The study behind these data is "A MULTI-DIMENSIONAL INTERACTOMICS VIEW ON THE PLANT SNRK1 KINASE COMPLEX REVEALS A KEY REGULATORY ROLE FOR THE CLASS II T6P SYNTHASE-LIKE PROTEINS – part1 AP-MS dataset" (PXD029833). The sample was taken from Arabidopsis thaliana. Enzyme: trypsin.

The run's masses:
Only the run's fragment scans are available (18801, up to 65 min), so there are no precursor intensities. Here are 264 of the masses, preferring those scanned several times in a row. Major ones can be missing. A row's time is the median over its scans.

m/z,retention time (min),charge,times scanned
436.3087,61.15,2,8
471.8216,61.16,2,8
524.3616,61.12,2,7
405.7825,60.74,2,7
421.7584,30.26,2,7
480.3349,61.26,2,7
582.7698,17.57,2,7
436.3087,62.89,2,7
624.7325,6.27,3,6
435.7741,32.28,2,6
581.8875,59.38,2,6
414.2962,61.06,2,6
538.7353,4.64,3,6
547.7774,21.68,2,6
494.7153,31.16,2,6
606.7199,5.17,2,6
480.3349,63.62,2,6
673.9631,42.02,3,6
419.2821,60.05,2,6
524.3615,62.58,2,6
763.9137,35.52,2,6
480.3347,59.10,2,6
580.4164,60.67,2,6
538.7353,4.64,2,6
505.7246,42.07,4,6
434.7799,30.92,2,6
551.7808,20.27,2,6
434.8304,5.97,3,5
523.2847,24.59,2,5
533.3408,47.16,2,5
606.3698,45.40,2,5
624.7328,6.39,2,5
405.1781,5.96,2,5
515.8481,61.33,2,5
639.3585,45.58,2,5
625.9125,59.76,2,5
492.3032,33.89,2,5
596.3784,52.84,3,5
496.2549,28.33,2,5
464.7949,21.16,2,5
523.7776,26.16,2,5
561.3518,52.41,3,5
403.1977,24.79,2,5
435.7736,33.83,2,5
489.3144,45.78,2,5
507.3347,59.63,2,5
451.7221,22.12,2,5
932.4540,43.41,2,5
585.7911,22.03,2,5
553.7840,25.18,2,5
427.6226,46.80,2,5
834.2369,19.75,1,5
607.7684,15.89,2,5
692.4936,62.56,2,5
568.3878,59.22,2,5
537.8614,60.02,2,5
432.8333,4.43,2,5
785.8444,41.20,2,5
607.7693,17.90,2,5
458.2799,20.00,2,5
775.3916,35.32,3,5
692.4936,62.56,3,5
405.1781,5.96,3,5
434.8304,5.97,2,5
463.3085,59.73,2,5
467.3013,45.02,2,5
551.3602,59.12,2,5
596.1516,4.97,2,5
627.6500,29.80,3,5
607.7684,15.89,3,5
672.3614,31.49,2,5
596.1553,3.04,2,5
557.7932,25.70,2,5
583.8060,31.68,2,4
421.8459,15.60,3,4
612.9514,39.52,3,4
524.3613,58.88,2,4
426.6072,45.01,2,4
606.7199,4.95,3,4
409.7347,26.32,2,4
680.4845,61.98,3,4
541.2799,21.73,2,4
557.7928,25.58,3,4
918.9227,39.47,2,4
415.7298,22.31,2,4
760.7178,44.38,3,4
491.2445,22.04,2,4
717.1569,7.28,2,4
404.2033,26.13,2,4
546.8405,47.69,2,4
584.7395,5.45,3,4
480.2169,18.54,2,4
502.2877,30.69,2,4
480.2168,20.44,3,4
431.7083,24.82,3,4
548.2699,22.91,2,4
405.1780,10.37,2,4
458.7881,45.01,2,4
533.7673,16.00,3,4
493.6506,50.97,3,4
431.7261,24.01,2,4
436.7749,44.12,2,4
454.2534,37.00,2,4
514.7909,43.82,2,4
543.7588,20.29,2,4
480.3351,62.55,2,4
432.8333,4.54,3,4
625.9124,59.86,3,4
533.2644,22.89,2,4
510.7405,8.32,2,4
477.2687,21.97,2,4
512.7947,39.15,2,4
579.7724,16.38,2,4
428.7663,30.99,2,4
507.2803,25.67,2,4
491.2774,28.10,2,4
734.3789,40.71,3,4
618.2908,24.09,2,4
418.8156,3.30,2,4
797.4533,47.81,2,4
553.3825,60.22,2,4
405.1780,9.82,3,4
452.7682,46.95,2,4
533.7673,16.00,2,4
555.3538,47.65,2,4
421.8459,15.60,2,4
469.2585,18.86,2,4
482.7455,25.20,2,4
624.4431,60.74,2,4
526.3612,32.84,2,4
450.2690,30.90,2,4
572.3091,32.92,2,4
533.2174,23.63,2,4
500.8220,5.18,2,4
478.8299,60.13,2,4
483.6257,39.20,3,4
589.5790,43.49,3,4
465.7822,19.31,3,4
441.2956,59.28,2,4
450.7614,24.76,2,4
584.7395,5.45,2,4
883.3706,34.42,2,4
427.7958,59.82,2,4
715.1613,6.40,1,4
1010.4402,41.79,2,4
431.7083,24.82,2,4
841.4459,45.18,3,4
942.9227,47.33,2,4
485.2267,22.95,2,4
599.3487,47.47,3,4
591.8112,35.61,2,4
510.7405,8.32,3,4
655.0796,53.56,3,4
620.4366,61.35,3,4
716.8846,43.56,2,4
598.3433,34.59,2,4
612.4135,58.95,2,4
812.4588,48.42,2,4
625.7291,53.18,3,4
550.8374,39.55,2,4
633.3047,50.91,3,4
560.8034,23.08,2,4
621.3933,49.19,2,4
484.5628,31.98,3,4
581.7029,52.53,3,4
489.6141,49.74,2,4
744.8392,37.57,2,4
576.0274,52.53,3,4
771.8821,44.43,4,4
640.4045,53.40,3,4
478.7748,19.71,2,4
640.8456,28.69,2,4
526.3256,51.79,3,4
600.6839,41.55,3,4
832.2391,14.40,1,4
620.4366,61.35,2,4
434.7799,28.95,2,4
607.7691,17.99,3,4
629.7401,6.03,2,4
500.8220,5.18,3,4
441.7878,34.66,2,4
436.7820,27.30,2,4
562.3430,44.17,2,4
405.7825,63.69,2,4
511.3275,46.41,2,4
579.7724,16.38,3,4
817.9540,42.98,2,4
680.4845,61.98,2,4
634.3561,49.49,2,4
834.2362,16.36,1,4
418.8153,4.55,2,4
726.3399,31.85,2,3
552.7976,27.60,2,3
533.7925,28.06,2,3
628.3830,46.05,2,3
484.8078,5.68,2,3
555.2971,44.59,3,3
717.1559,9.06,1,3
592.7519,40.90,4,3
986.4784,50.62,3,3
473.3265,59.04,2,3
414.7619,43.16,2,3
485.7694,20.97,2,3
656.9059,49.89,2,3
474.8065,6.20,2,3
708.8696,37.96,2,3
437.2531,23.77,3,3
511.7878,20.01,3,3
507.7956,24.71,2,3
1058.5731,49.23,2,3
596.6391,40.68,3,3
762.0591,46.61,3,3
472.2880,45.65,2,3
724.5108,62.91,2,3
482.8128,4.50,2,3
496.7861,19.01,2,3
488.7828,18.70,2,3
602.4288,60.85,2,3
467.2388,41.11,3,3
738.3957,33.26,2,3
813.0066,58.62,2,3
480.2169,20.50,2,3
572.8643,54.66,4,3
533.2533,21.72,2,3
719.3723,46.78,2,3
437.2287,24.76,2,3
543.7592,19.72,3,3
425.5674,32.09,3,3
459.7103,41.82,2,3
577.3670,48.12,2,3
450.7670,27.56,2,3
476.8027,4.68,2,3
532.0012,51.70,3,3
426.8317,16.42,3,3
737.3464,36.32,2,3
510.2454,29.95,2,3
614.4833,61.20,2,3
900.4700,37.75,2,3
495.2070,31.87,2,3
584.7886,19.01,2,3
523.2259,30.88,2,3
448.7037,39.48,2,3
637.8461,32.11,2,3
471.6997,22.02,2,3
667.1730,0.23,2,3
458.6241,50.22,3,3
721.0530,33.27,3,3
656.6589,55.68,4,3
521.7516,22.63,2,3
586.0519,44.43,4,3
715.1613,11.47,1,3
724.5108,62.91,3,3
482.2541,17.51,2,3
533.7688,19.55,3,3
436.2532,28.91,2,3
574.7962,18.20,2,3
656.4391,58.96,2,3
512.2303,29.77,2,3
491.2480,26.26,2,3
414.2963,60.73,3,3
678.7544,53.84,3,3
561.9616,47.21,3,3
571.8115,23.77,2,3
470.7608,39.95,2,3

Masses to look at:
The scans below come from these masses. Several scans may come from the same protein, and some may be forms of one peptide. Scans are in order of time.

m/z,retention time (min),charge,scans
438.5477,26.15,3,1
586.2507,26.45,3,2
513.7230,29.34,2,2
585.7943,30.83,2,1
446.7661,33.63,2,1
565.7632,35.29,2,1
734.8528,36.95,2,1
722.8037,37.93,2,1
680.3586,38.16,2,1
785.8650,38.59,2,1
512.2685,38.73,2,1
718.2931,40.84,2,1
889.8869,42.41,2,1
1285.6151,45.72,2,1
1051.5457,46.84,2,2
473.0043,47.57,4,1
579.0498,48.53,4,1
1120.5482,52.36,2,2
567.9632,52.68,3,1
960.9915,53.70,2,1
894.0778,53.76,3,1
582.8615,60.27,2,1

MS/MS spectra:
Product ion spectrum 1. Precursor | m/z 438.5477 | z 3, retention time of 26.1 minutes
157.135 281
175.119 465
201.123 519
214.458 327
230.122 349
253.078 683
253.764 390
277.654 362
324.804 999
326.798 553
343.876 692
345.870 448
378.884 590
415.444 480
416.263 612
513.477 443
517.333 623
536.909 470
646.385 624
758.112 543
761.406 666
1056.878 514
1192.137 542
Marked peaks: none made
Call: no reliable match

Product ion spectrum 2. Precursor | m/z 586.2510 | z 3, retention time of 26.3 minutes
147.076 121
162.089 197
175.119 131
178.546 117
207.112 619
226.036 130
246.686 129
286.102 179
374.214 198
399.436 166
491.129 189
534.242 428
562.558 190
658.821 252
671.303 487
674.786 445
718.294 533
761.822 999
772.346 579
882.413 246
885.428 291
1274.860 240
Marked peaks: {"175.119": "y1", "374.214": "y3", "534.242": "y4", "671.303": "y5", "772.346": "y6", "885.428": "y7", "674.786": "y11²⁺", "718.294": "y12²⁺", "761.822": "y13²⁺", "207.112": "a2"}
Call: FSSSESSC[+57.0215]LTHC[+57.0215]AQR (0.99)

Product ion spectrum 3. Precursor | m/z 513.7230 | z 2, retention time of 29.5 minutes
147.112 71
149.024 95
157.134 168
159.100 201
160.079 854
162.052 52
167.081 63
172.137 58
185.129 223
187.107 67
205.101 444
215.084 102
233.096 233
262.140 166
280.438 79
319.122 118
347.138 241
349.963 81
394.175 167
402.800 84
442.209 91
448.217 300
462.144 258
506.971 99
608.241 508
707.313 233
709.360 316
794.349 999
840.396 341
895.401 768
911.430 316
Marked peaks: {"147.112": "y1", "262.140": "y2", "448.217": "y3", "608.241": "y4", "707.313": "y5", "794.349": "y6", "895.401": "y7", "233.096": "b2", "215.084": "b2-H2O", "205.101": "a2", "187.107": "int. SV", "347.138": "int. SVC[+57.0215]", "462.144": "int. C[+57.0215]WD"}
Call: MTSVC[+57.0215]WDK (0.99)

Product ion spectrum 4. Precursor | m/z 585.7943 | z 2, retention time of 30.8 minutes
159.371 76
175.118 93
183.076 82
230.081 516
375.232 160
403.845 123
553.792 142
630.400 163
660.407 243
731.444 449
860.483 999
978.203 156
Marked peaks: {"175.118": "y1", "375.232": "y3", "660.407": "y6", "731.444": "y7", "860.483": "y8", "553.792": "prec-CH4SO²⁺"}
Call: YM[+15.9949]EATAIISR (0.99)

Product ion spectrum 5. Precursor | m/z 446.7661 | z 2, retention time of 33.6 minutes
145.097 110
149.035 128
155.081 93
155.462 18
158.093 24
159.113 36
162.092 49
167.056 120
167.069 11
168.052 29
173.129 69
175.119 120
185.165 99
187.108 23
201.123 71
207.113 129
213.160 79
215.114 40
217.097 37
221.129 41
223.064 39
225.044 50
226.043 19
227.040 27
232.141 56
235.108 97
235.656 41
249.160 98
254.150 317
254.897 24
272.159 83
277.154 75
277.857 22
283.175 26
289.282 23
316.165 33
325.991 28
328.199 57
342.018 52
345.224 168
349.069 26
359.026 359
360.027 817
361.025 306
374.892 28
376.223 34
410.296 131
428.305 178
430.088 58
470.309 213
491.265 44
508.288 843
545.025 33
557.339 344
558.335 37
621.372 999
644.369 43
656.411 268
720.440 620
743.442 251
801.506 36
Marked peaks: {"175.119": "y1", "232.141": "y2", "345.224": "y3", "508.288": "y4", "621.372": "y5", "720.440": "y6", "272.159": "b3", "158.093": "y1-NH3", "215.114": "y2-NH3", "328.199": "y3-NH3", "491.265": "y4-NH3", "155.081": "b2-H2O", "254.150": "b3-H2O", "145.097": "a2", "173.129": "int. TV-CO", "185.165": "int. VL-CO", "201.123": "int. TV", "213.160": "int. VL", "249.160": "int. LY-CO", "277.154": "int. LY", "376.223": "int. VLY"}
Call: ATVLYIGR (0.99)

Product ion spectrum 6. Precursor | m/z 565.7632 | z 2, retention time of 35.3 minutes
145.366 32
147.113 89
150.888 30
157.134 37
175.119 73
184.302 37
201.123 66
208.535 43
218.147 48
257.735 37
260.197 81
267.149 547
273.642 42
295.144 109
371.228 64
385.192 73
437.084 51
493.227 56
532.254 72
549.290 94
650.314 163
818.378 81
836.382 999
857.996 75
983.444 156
Marked peaks: {"147.113": "y1", "260.197": "y2", "650.314": "y5", "836.382": "y7", "983.444": "y8", "295.144": "b2", "371.228": "y3-H2O", "818.378": "y7-H2O", "267.149": "a2"}
Call: FFGEC[+57.0215]TELK (0.99)

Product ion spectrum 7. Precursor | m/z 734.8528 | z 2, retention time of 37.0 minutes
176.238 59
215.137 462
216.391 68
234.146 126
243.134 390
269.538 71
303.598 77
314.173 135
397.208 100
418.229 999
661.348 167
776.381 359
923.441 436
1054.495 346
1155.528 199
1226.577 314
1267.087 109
Marked peaks: {"234.146": "y2", "418.229": "y4", "661.348": "y7", "776.381": "y8", "923.441": "y9", "1054.495": "y10", "1155.528": "y11", "1226.577": "y12", "243.134": "b2", "314.173": "b3", "397.208": "b4-H2O", "215.137": "a2"}
Call: IEATMFDGSVPSSK (0.99)

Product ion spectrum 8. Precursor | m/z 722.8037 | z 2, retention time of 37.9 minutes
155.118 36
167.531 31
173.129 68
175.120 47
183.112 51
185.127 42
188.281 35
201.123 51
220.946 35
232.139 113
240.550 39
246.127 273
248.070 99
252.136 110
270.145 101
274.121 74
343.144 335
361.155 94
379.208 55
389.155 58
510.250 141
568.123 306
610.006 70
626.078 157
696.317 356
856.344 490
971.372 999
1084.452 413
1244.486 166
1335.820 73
Marked peaks: {"175.120": "y1", "232.139": "y2", "379.208": "y3", "510.250": "y4", "696.317": "y6", "856.344": "y7", "971.372": "y8", "1084.452": "y9", "1244.486": "y10", "201.123": "b2", "361.155": "b3", "183.112": "b2-H2O", "343.144": "b3-H2O", "173.129": "a2", "246.127": "int. C[+57.0215]I-CO", "248.070": "int. SC[+57.0215]", "274.121": "int. C[+57.0215]I"}
Call: LSC[+57.0215]IDC[+57.0215]GEMFGR (0.99)

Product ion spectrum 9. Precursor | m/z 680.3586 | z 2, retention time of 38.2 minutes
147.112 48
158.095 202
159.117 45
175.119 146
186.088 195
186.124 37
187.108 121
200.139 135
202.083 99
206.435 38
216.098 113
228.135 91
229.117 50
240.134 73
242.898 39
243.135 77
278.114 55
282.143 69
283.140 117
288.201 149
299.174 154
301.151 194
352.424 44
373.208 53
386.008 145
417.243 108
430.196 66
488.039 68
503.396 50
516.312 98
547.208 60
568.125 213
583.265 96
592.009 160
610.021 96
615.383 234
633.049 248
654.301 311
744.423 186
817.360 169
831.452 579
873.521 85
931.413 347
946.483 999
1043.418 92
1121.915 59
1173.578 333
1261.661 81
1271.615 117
Marked peaks: {"175.119": "y1", "288.201": "y2", "417.243": "y3", "516.312": "y4", "615.383": "y5", "744.423": "y6", "831.452": "y7", "946.483": "y8", "187.108": "b2", "301.151": "b3", "158.095": "y1-NH3", "283.140": "b3-H2O", "200.139": "int. NL-CO", "202.083": "int. SN", "228.135": "int. NL", "229.117": "int. LD", "243.135": "int. EL"}
Call: VSNLDSEVVELR (0.99)
Apparently also in the isolation window: NALENYAYNMR, 2+, precursor 679.81. Ions: b2 186.088, y4 583.265, y5 654.301, y6 817.360, y7 931.413

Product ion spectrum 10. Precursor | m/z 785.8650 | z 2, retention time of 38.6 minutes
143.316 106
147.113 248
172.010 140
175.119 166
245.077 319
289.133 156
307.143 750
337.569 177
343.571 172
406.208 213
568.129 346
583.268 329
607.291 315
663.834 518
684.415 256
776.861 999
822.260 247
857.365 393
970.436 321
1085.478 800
Marked peaks: {"147.113": "y1", "307.143": "y2", "406.208": "y3", "857.365": "y6", "1085.478": "y8", "607.291": "y9²⁺", "663.834": "y10²⁺", "245.077": "b2", "583.268": "b9²⁺", "289.133": "y2-H2O", "776.861": "prec-H2O²⁺"}
Call: EDLKDIQC[+57.0215]YVC[+57.0215]K (0.85); alternatively EDLKDVQC[+57.0215]YIC[+57.0215]K (0.10)
The evidence is split between these peptides.

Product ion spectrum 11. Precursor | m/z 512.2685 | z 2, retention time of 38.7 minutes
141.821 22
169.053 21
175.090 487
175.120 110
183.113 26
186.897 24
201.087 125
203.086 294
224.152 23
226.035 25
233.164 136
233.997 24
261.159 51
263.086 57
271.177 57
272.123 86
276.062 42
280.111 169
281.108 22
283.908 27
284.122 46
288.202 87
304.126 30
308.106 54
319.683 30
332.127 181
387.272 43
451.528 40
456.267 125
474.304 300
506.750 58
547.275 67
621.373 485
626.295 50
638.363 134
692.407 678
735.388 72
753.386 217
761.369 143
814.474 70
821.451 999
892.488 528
Marked peaks: {"175.120": "y1", "288.202": "y2", "387.272": "y3", "474.304": "y4", "621.373": "y5", "692.407": "y6", "821.451": "y7", "892.488": "y8", "203.086": "b2", "332.127": "b3", "271.177": "y2-NH3", "175.090": "a2", "201.087": "int. AE", "272.123": "int. AEA"}
Call: MAEAFSVLR (0.99)

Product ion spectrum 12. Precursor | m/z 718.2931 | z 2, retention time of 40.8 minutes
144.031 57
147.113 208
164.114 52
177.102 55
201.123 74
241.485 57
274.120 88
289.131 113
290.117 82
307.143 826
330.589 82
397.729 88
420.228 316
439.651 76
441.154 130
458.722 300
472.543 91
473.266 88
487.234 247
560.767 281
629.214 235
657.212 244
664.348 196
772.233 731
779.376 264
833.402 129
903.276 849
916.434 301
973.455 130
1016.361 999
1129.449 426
Marked peaks: {"147.113": "y1", "307.143": "y2", "420.228": "y3", "664.348": "y5", "779.376": "y6", "916.434": "y7", "458.722": "y7²⁺", "973.455": "y8", "487.234": "y8²⁺", "560.767": "y9²⁺", "657.212": "b6", "772.233": "b7", "903.276": "b8", "1016.361": "b9", "1129.449": "b10", "289.131": "y2-H2O", "290.117": "y2-NH3", "629.214": "a6", "274.120": "int. LC[+57.0215]", "441.154": "int. GHDM"}
Call: C[+39.9949]GDFGHDMILC[+57.0215]K (0.70); alternatively none of these (0.30)

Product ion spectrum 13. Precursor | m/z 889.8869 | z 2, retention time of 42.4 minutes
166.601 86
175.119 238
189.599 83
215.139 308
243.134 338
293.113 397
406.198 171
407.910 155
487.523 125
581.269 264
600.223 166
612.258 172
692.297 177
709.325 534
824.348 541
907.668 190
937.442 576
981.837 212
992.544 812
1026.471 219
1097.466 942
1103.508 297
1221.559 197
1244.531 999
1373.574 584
Marked peaks: {"175.119": "y1", "581.269": "y5", "709.325": "y6", "824.348": "y7", "937.442": "y8", "1097.466": "y9", "1244.531": "y10", "1373.574": "y11", "243.134": "b2", "406.198": "b3", "692.297": "y6-NH3", "215.139": "a2", "293.113": "int. YE"}
Call: ELYEFC[+57.0215]LDQGYADR (0.99)

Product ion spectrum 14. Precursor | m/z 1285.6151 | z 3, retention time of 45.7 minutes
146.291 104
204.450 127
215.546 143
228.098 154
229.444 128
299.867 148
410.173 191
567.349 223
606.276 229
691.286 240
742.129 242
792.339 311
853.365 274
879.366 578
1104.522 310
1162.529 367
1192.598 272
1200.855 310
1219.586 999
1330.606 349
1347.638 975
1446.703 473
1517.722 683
Marked peaks: {"606.276": "y6", "792.339": "y8", "879.366": "y9", "1219.586": "y13", "1347.638": "y14", "1446.703": "y15", "1517.722": "y16", "410.173": "b3", "853.365": "b7", "1104.522": "b20²⁺", "1330.606": "y14-NH3"}
Call: DFFEGKEPNKGVNPDEAVAYGAAVQGGILSGEGGDETK as its M+2 isotope (0.90)

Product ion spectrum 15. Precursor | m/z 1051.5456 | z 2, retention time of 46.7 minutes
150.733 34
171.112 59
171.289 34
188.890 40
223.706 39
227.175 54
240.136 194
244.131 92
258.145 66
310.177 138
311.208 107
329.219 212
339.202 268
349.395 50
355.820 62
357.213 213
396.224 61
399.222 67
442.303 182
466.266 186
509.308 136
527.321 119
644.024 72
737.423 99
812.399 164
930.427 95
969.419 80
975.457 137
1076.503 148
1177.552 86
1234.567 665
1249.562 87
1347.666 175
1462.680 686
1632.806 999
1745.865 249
Marked peaks: {"310.177": "y2", "466.266": "y4", "812.399": "y7", "975.457": "y8", "1076.503": "y9", "1177.552": "y10", "1234.567": "y11", "1347.666": "y12", "1462.680": "y13", "1632.806": "y15", "1745.865": "y16", "171.112": "b2", "258.145": "b3", "357.213": "b4", "527.321": "b6", "240.136": "b3-H2O", "339.202": "b4-H2O", "509.308": "b6-H2O", "737.423": "b8-H2O", "329.219": "a4", "244.131": "int. GSV", "399.222": "int. IGID"}
Call: LGSVIGIDLGTTYSC[+57.0215]VGVYK (0.99)

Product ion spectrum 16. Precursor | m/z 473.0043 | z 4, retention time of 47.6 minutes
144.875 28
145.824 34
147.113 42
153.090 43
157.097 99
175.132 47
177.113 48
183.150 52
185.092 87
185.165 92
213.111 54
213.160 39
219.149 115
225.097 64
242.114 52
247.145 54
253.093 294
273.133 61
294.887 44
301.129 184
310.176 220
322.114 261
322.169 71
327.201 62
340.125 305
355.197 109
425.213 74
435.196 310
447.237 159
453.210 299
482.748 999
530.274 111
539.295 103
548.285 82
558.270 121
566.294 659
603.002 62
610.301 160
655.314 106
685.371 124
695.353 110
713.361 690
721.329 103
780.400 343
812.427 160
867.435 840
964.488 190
Marked peaks: {"147.113": "y1", "310.176": "y2", "447.237": "y3", "610.301": "y4", "780.400": "y6", "867.435": "y7", "964.488": "y8", "482.748": "y8²⁺", "322.169": "y8³⁺", "539.295": "y9²⁺", "253.093": "b2", "340.125": "b3", "453.210": "b4", "566.294": "b5", "713.361": "b6", "812.427": "b7", "425.213": "y7-H2O²⁺", "322.114": "b3-H2O", "435.196": "b4-H2O", "548.285": "b5-H2O", "695.353": "b6-H2O", "225.097": "a2", "685.371": "a6", "157.097": "int. PS-CO", "185.092": "int. PS", "185.165": "int. VL-CO", "213.160": "int. VL", "219.149": "int. FV-CO", "242.114": "int. PSG", "247.145": "int. FV", "273.133": "int. YH-CO", "301.129": "int. YH", "355.197": "int. LPSG"}
Call: DHSILFVLPSGIYHYK (0.99)

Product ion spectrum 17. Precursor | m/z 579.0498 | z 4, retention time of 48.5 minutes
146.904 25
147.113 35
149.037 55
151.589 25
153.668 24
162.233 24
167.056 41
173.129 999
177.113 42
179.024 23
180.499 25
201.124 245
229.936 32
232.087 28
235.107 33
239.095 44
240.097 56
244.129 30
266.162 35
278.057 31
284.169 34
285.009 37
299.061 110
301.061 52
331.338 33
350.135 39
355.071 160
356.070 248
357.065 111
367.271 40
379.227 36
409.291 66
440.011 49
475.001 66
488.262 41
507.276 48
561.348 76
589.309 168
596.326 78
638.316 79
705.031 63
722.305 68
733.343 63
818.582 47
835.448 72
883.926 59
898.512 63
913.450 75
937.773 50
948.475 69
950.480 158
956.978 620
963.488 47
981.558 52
Marked peaks: {"147.113": "y1", "284.169": "y2", "589.309": "y5", "835.448": "y7", "950.480": "y8", "596.326": "y10²⁺", "956.978": "y16²⁺", "638.316": "y16³⁺", "705.031": "y18³⁺", "201.124": "b2", "488.262": "b5", "913.450": "b16²⁺", "266.162": "y2-H2O", "948.475": "y16-NH3²⁺", "173.129": "a2", "235.107": "int. SF", "244.129": "int. KD", "350.135": "int. SFD"}
Call: SLTVSFDEKDLKDFVTGFHK (0.99)

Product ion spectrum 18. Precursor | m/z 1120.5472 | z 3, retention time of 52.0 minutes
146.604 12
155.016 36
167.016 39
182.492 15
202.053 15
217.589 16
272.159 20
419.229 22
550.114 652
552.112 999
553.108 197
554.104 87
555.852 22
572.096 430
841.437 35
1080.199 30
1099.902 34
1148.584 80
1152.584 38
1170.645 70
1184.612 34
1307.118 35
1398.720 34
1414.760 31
Marked peaks: none made
Call: unassigned

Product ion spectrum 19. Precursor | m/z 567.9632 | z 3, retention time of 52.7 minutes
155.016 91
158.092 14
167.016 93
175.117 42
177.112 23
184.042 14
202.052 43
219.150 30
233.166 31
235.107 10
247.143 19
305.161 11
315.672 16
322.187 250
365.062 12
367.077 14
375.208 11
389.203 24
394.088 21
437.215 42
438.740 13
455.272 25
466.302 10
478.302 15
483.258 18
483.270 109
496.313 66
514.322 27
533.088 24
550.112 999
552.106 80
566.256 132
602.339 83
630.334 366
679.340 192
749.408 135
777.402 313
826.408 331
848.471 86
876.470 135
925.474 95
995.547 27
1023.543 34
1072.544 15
Marked peaks: {"175.117": "y1", "322.187": "y2", "437.215": "y3", "566.256": "y4", "679.340": "y5", "826.408": "y6", "925.474": "y7", "1072.544": "y8", "483.270": "b5", "630.334": "b6", "315.672": "b6²⁺", "777.402": "b7", "389.203": "b7²⁺", "876.470": "b8", "438.740": "b8²⁺", "1023.543": "b9", "158.092": "y1-NH3", "305.161": "y2-NH3", "455.272": "a5", "602.339": "a6", "749.408": "a7", "848.471": "a8", "995.547": "a9", "219.150": "int. FV-CO", "247.143": "int. FV"}
Call: RAPSAFFVFLEDFR (0.99)

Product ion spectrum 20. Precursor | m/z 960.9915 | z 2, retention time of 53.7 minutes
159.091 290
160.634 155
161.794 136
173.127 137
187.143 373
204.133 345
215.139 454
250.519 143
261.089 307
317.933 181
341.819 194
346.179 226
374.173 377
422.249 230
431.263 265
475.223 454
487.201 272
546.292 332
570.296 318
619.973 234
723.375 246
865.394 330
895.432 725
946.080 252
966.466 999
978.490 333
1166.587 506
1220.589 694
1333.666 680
Marked peaks: {"204.133": "y2", "431.263": "y4", "546.292": "y5", "865.394": "y8", "978.490": "y9", "1220.589": "y11", "1333.666": "y12", "215.139": "b2", "346.179": "b3", "475.223": "b4", "570.296": "b5-H2O", "187.143": "a2", "261.089": "int. ME", "374.173": "int. LME"}
Call: TLMELLNQLDGFDNLGK (0.99)

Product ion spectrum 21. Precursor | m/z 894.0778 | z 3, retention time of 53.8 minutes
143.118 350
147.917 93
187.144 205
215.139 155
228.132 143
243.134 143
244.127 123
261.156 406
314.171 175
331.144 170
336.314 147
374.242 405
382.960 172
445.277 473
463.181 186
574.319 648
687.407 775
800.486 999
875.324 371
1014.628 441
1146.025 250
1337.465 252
Marked peaks: {"261.156": "y2", "374.242": "y3", "445.277": "y4", "574.319": "y5", "687.407": "y6", "800.486": "y7", "1014.628": "y9", "331.144": "b3", "244.127": "y2-NH3", "875.324": "b15-H2O²⁺", "143.118": "a2", "187.144": "int. TL-CO", "215.139": "int. TL", "243.134": "int. LE", "314.171": "int. LEA"}
Call: AVC[+57.0215]C[+57.0215]MHMGNFEEAETLLLEALNK (0.90)

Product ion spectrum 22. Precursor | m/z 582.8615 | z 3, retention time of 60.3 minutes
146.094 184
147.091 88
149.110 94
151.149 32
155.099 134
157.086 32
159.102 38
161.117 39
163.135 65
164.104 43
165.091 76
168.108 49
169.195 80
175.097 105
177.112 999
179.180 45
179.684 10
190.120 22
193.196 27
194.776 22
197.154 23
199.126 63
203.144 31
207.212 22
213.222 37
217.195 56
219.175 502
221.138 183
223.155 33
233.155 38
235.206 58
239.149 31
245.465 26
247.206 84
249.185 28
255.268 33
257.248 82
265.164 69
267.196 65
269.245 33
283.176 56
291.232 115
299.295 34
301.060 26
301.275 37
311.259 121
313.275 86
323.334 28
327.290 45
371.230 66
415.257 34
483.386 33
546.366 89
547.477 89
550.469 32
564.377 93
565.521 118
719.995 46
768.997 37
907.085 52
Marked peaks: none made
Call: no confident match

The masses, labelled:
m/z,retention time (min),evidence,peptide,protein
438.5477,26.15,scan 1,unknown,-
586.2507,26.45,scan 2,FSSSESSC[+57.0215]LTHC[+57.0215]AQR,TIM8
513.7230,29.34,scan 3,MTSVC[+57.0215]WDK,TIM8
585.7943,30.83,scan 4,YM[+15.9949]EATAIISR,TIM13
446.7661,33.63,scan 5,ATVLYIGR,AT5g04600/T32M21_200 (Q9LZ65)
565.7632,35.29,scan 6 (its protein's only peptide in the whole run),FFGEC[+57.0215]TELK,COX assembly mitochondrial protein (A0A178UXD7) (rests on one peptide)
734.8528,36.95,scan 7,IEATMFDGSVPSSK,Defective in cullin neddylation protein (A0A7G2DTI4)
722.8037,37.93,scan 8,LSC[+57.0215]IDC[+57.0215]GEMFGR,U1-type domain-containing protein (Q8LFS1)
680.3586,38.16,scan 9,VSNLDSEVVELR,hypothetical protein (A0A178W1A5)
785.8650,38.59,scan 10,EDLKDIQC[+57.0215]YVC[+57.0215]K,CCHC-type domain-containing protein (A0A654FI58)
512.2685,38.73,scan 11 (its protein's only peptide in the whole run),MAEAFSVLR,RNA ligase/cyclic nucleotide phosphodiesterase family protein (A0A654G6I9) (rests on one peptide)
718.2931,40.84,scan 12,C[+39.9949]GDFGHDMILC[+57.0215]K (uncertain),"CCHC-type domain-containing protein (A0A654FI58), if the peptide is right"
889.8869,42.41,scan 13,ELYEFC[+57.0215]LDQGYADR,hypothetical protein (A0A384L3G1)
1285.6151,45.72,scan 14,DFFEGKEPNKGVNPDEAVAYGAAVQGGILSGEGGDETK as its M+2 isotope,BIP2 (or a close relative)
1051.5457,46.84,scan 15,LGSVIGIDLGTTYSC[+57.0215]VGVYK,BIP2 (or a close relative)
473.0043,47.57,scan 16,DHSILFVLPSGIYHYK,KINB1
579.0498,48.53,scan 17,SLTVSFDEKDLKDFVTGFHK,Ribosomal RNA-processing protein 17 (A0A654E8Y1)
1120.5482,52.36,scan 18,unknown,-
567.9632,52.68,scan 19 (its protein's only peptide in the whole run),RAPSAFFVFLEDFR,HMGB1 (rests on one peptide)
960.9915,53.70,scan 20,TLMELLNQLDGFDNLGK,RPT4A
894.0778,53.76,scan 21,AVC[+57.0215]C[+57.0215]MHMGNFEEAETLLLEALNK,At1g30630
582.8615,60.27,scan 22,unknown,-

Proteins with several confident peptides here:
- Scans 2 and 3: 2 peptides of Mitochondrial import inner membrane translocase subunit TIM8 (TIM8, Q9XGY4). These scans cover residues 31-38 and 48-62 of its 77 residues.
- Scans 14 and 15: 2 peptides of Heat shock 70 kDa protein BIP2 (BIP2, Q39043). These scans cover residues 34-53 and 383-420 of its 668 residues. Each could also come from a close relative.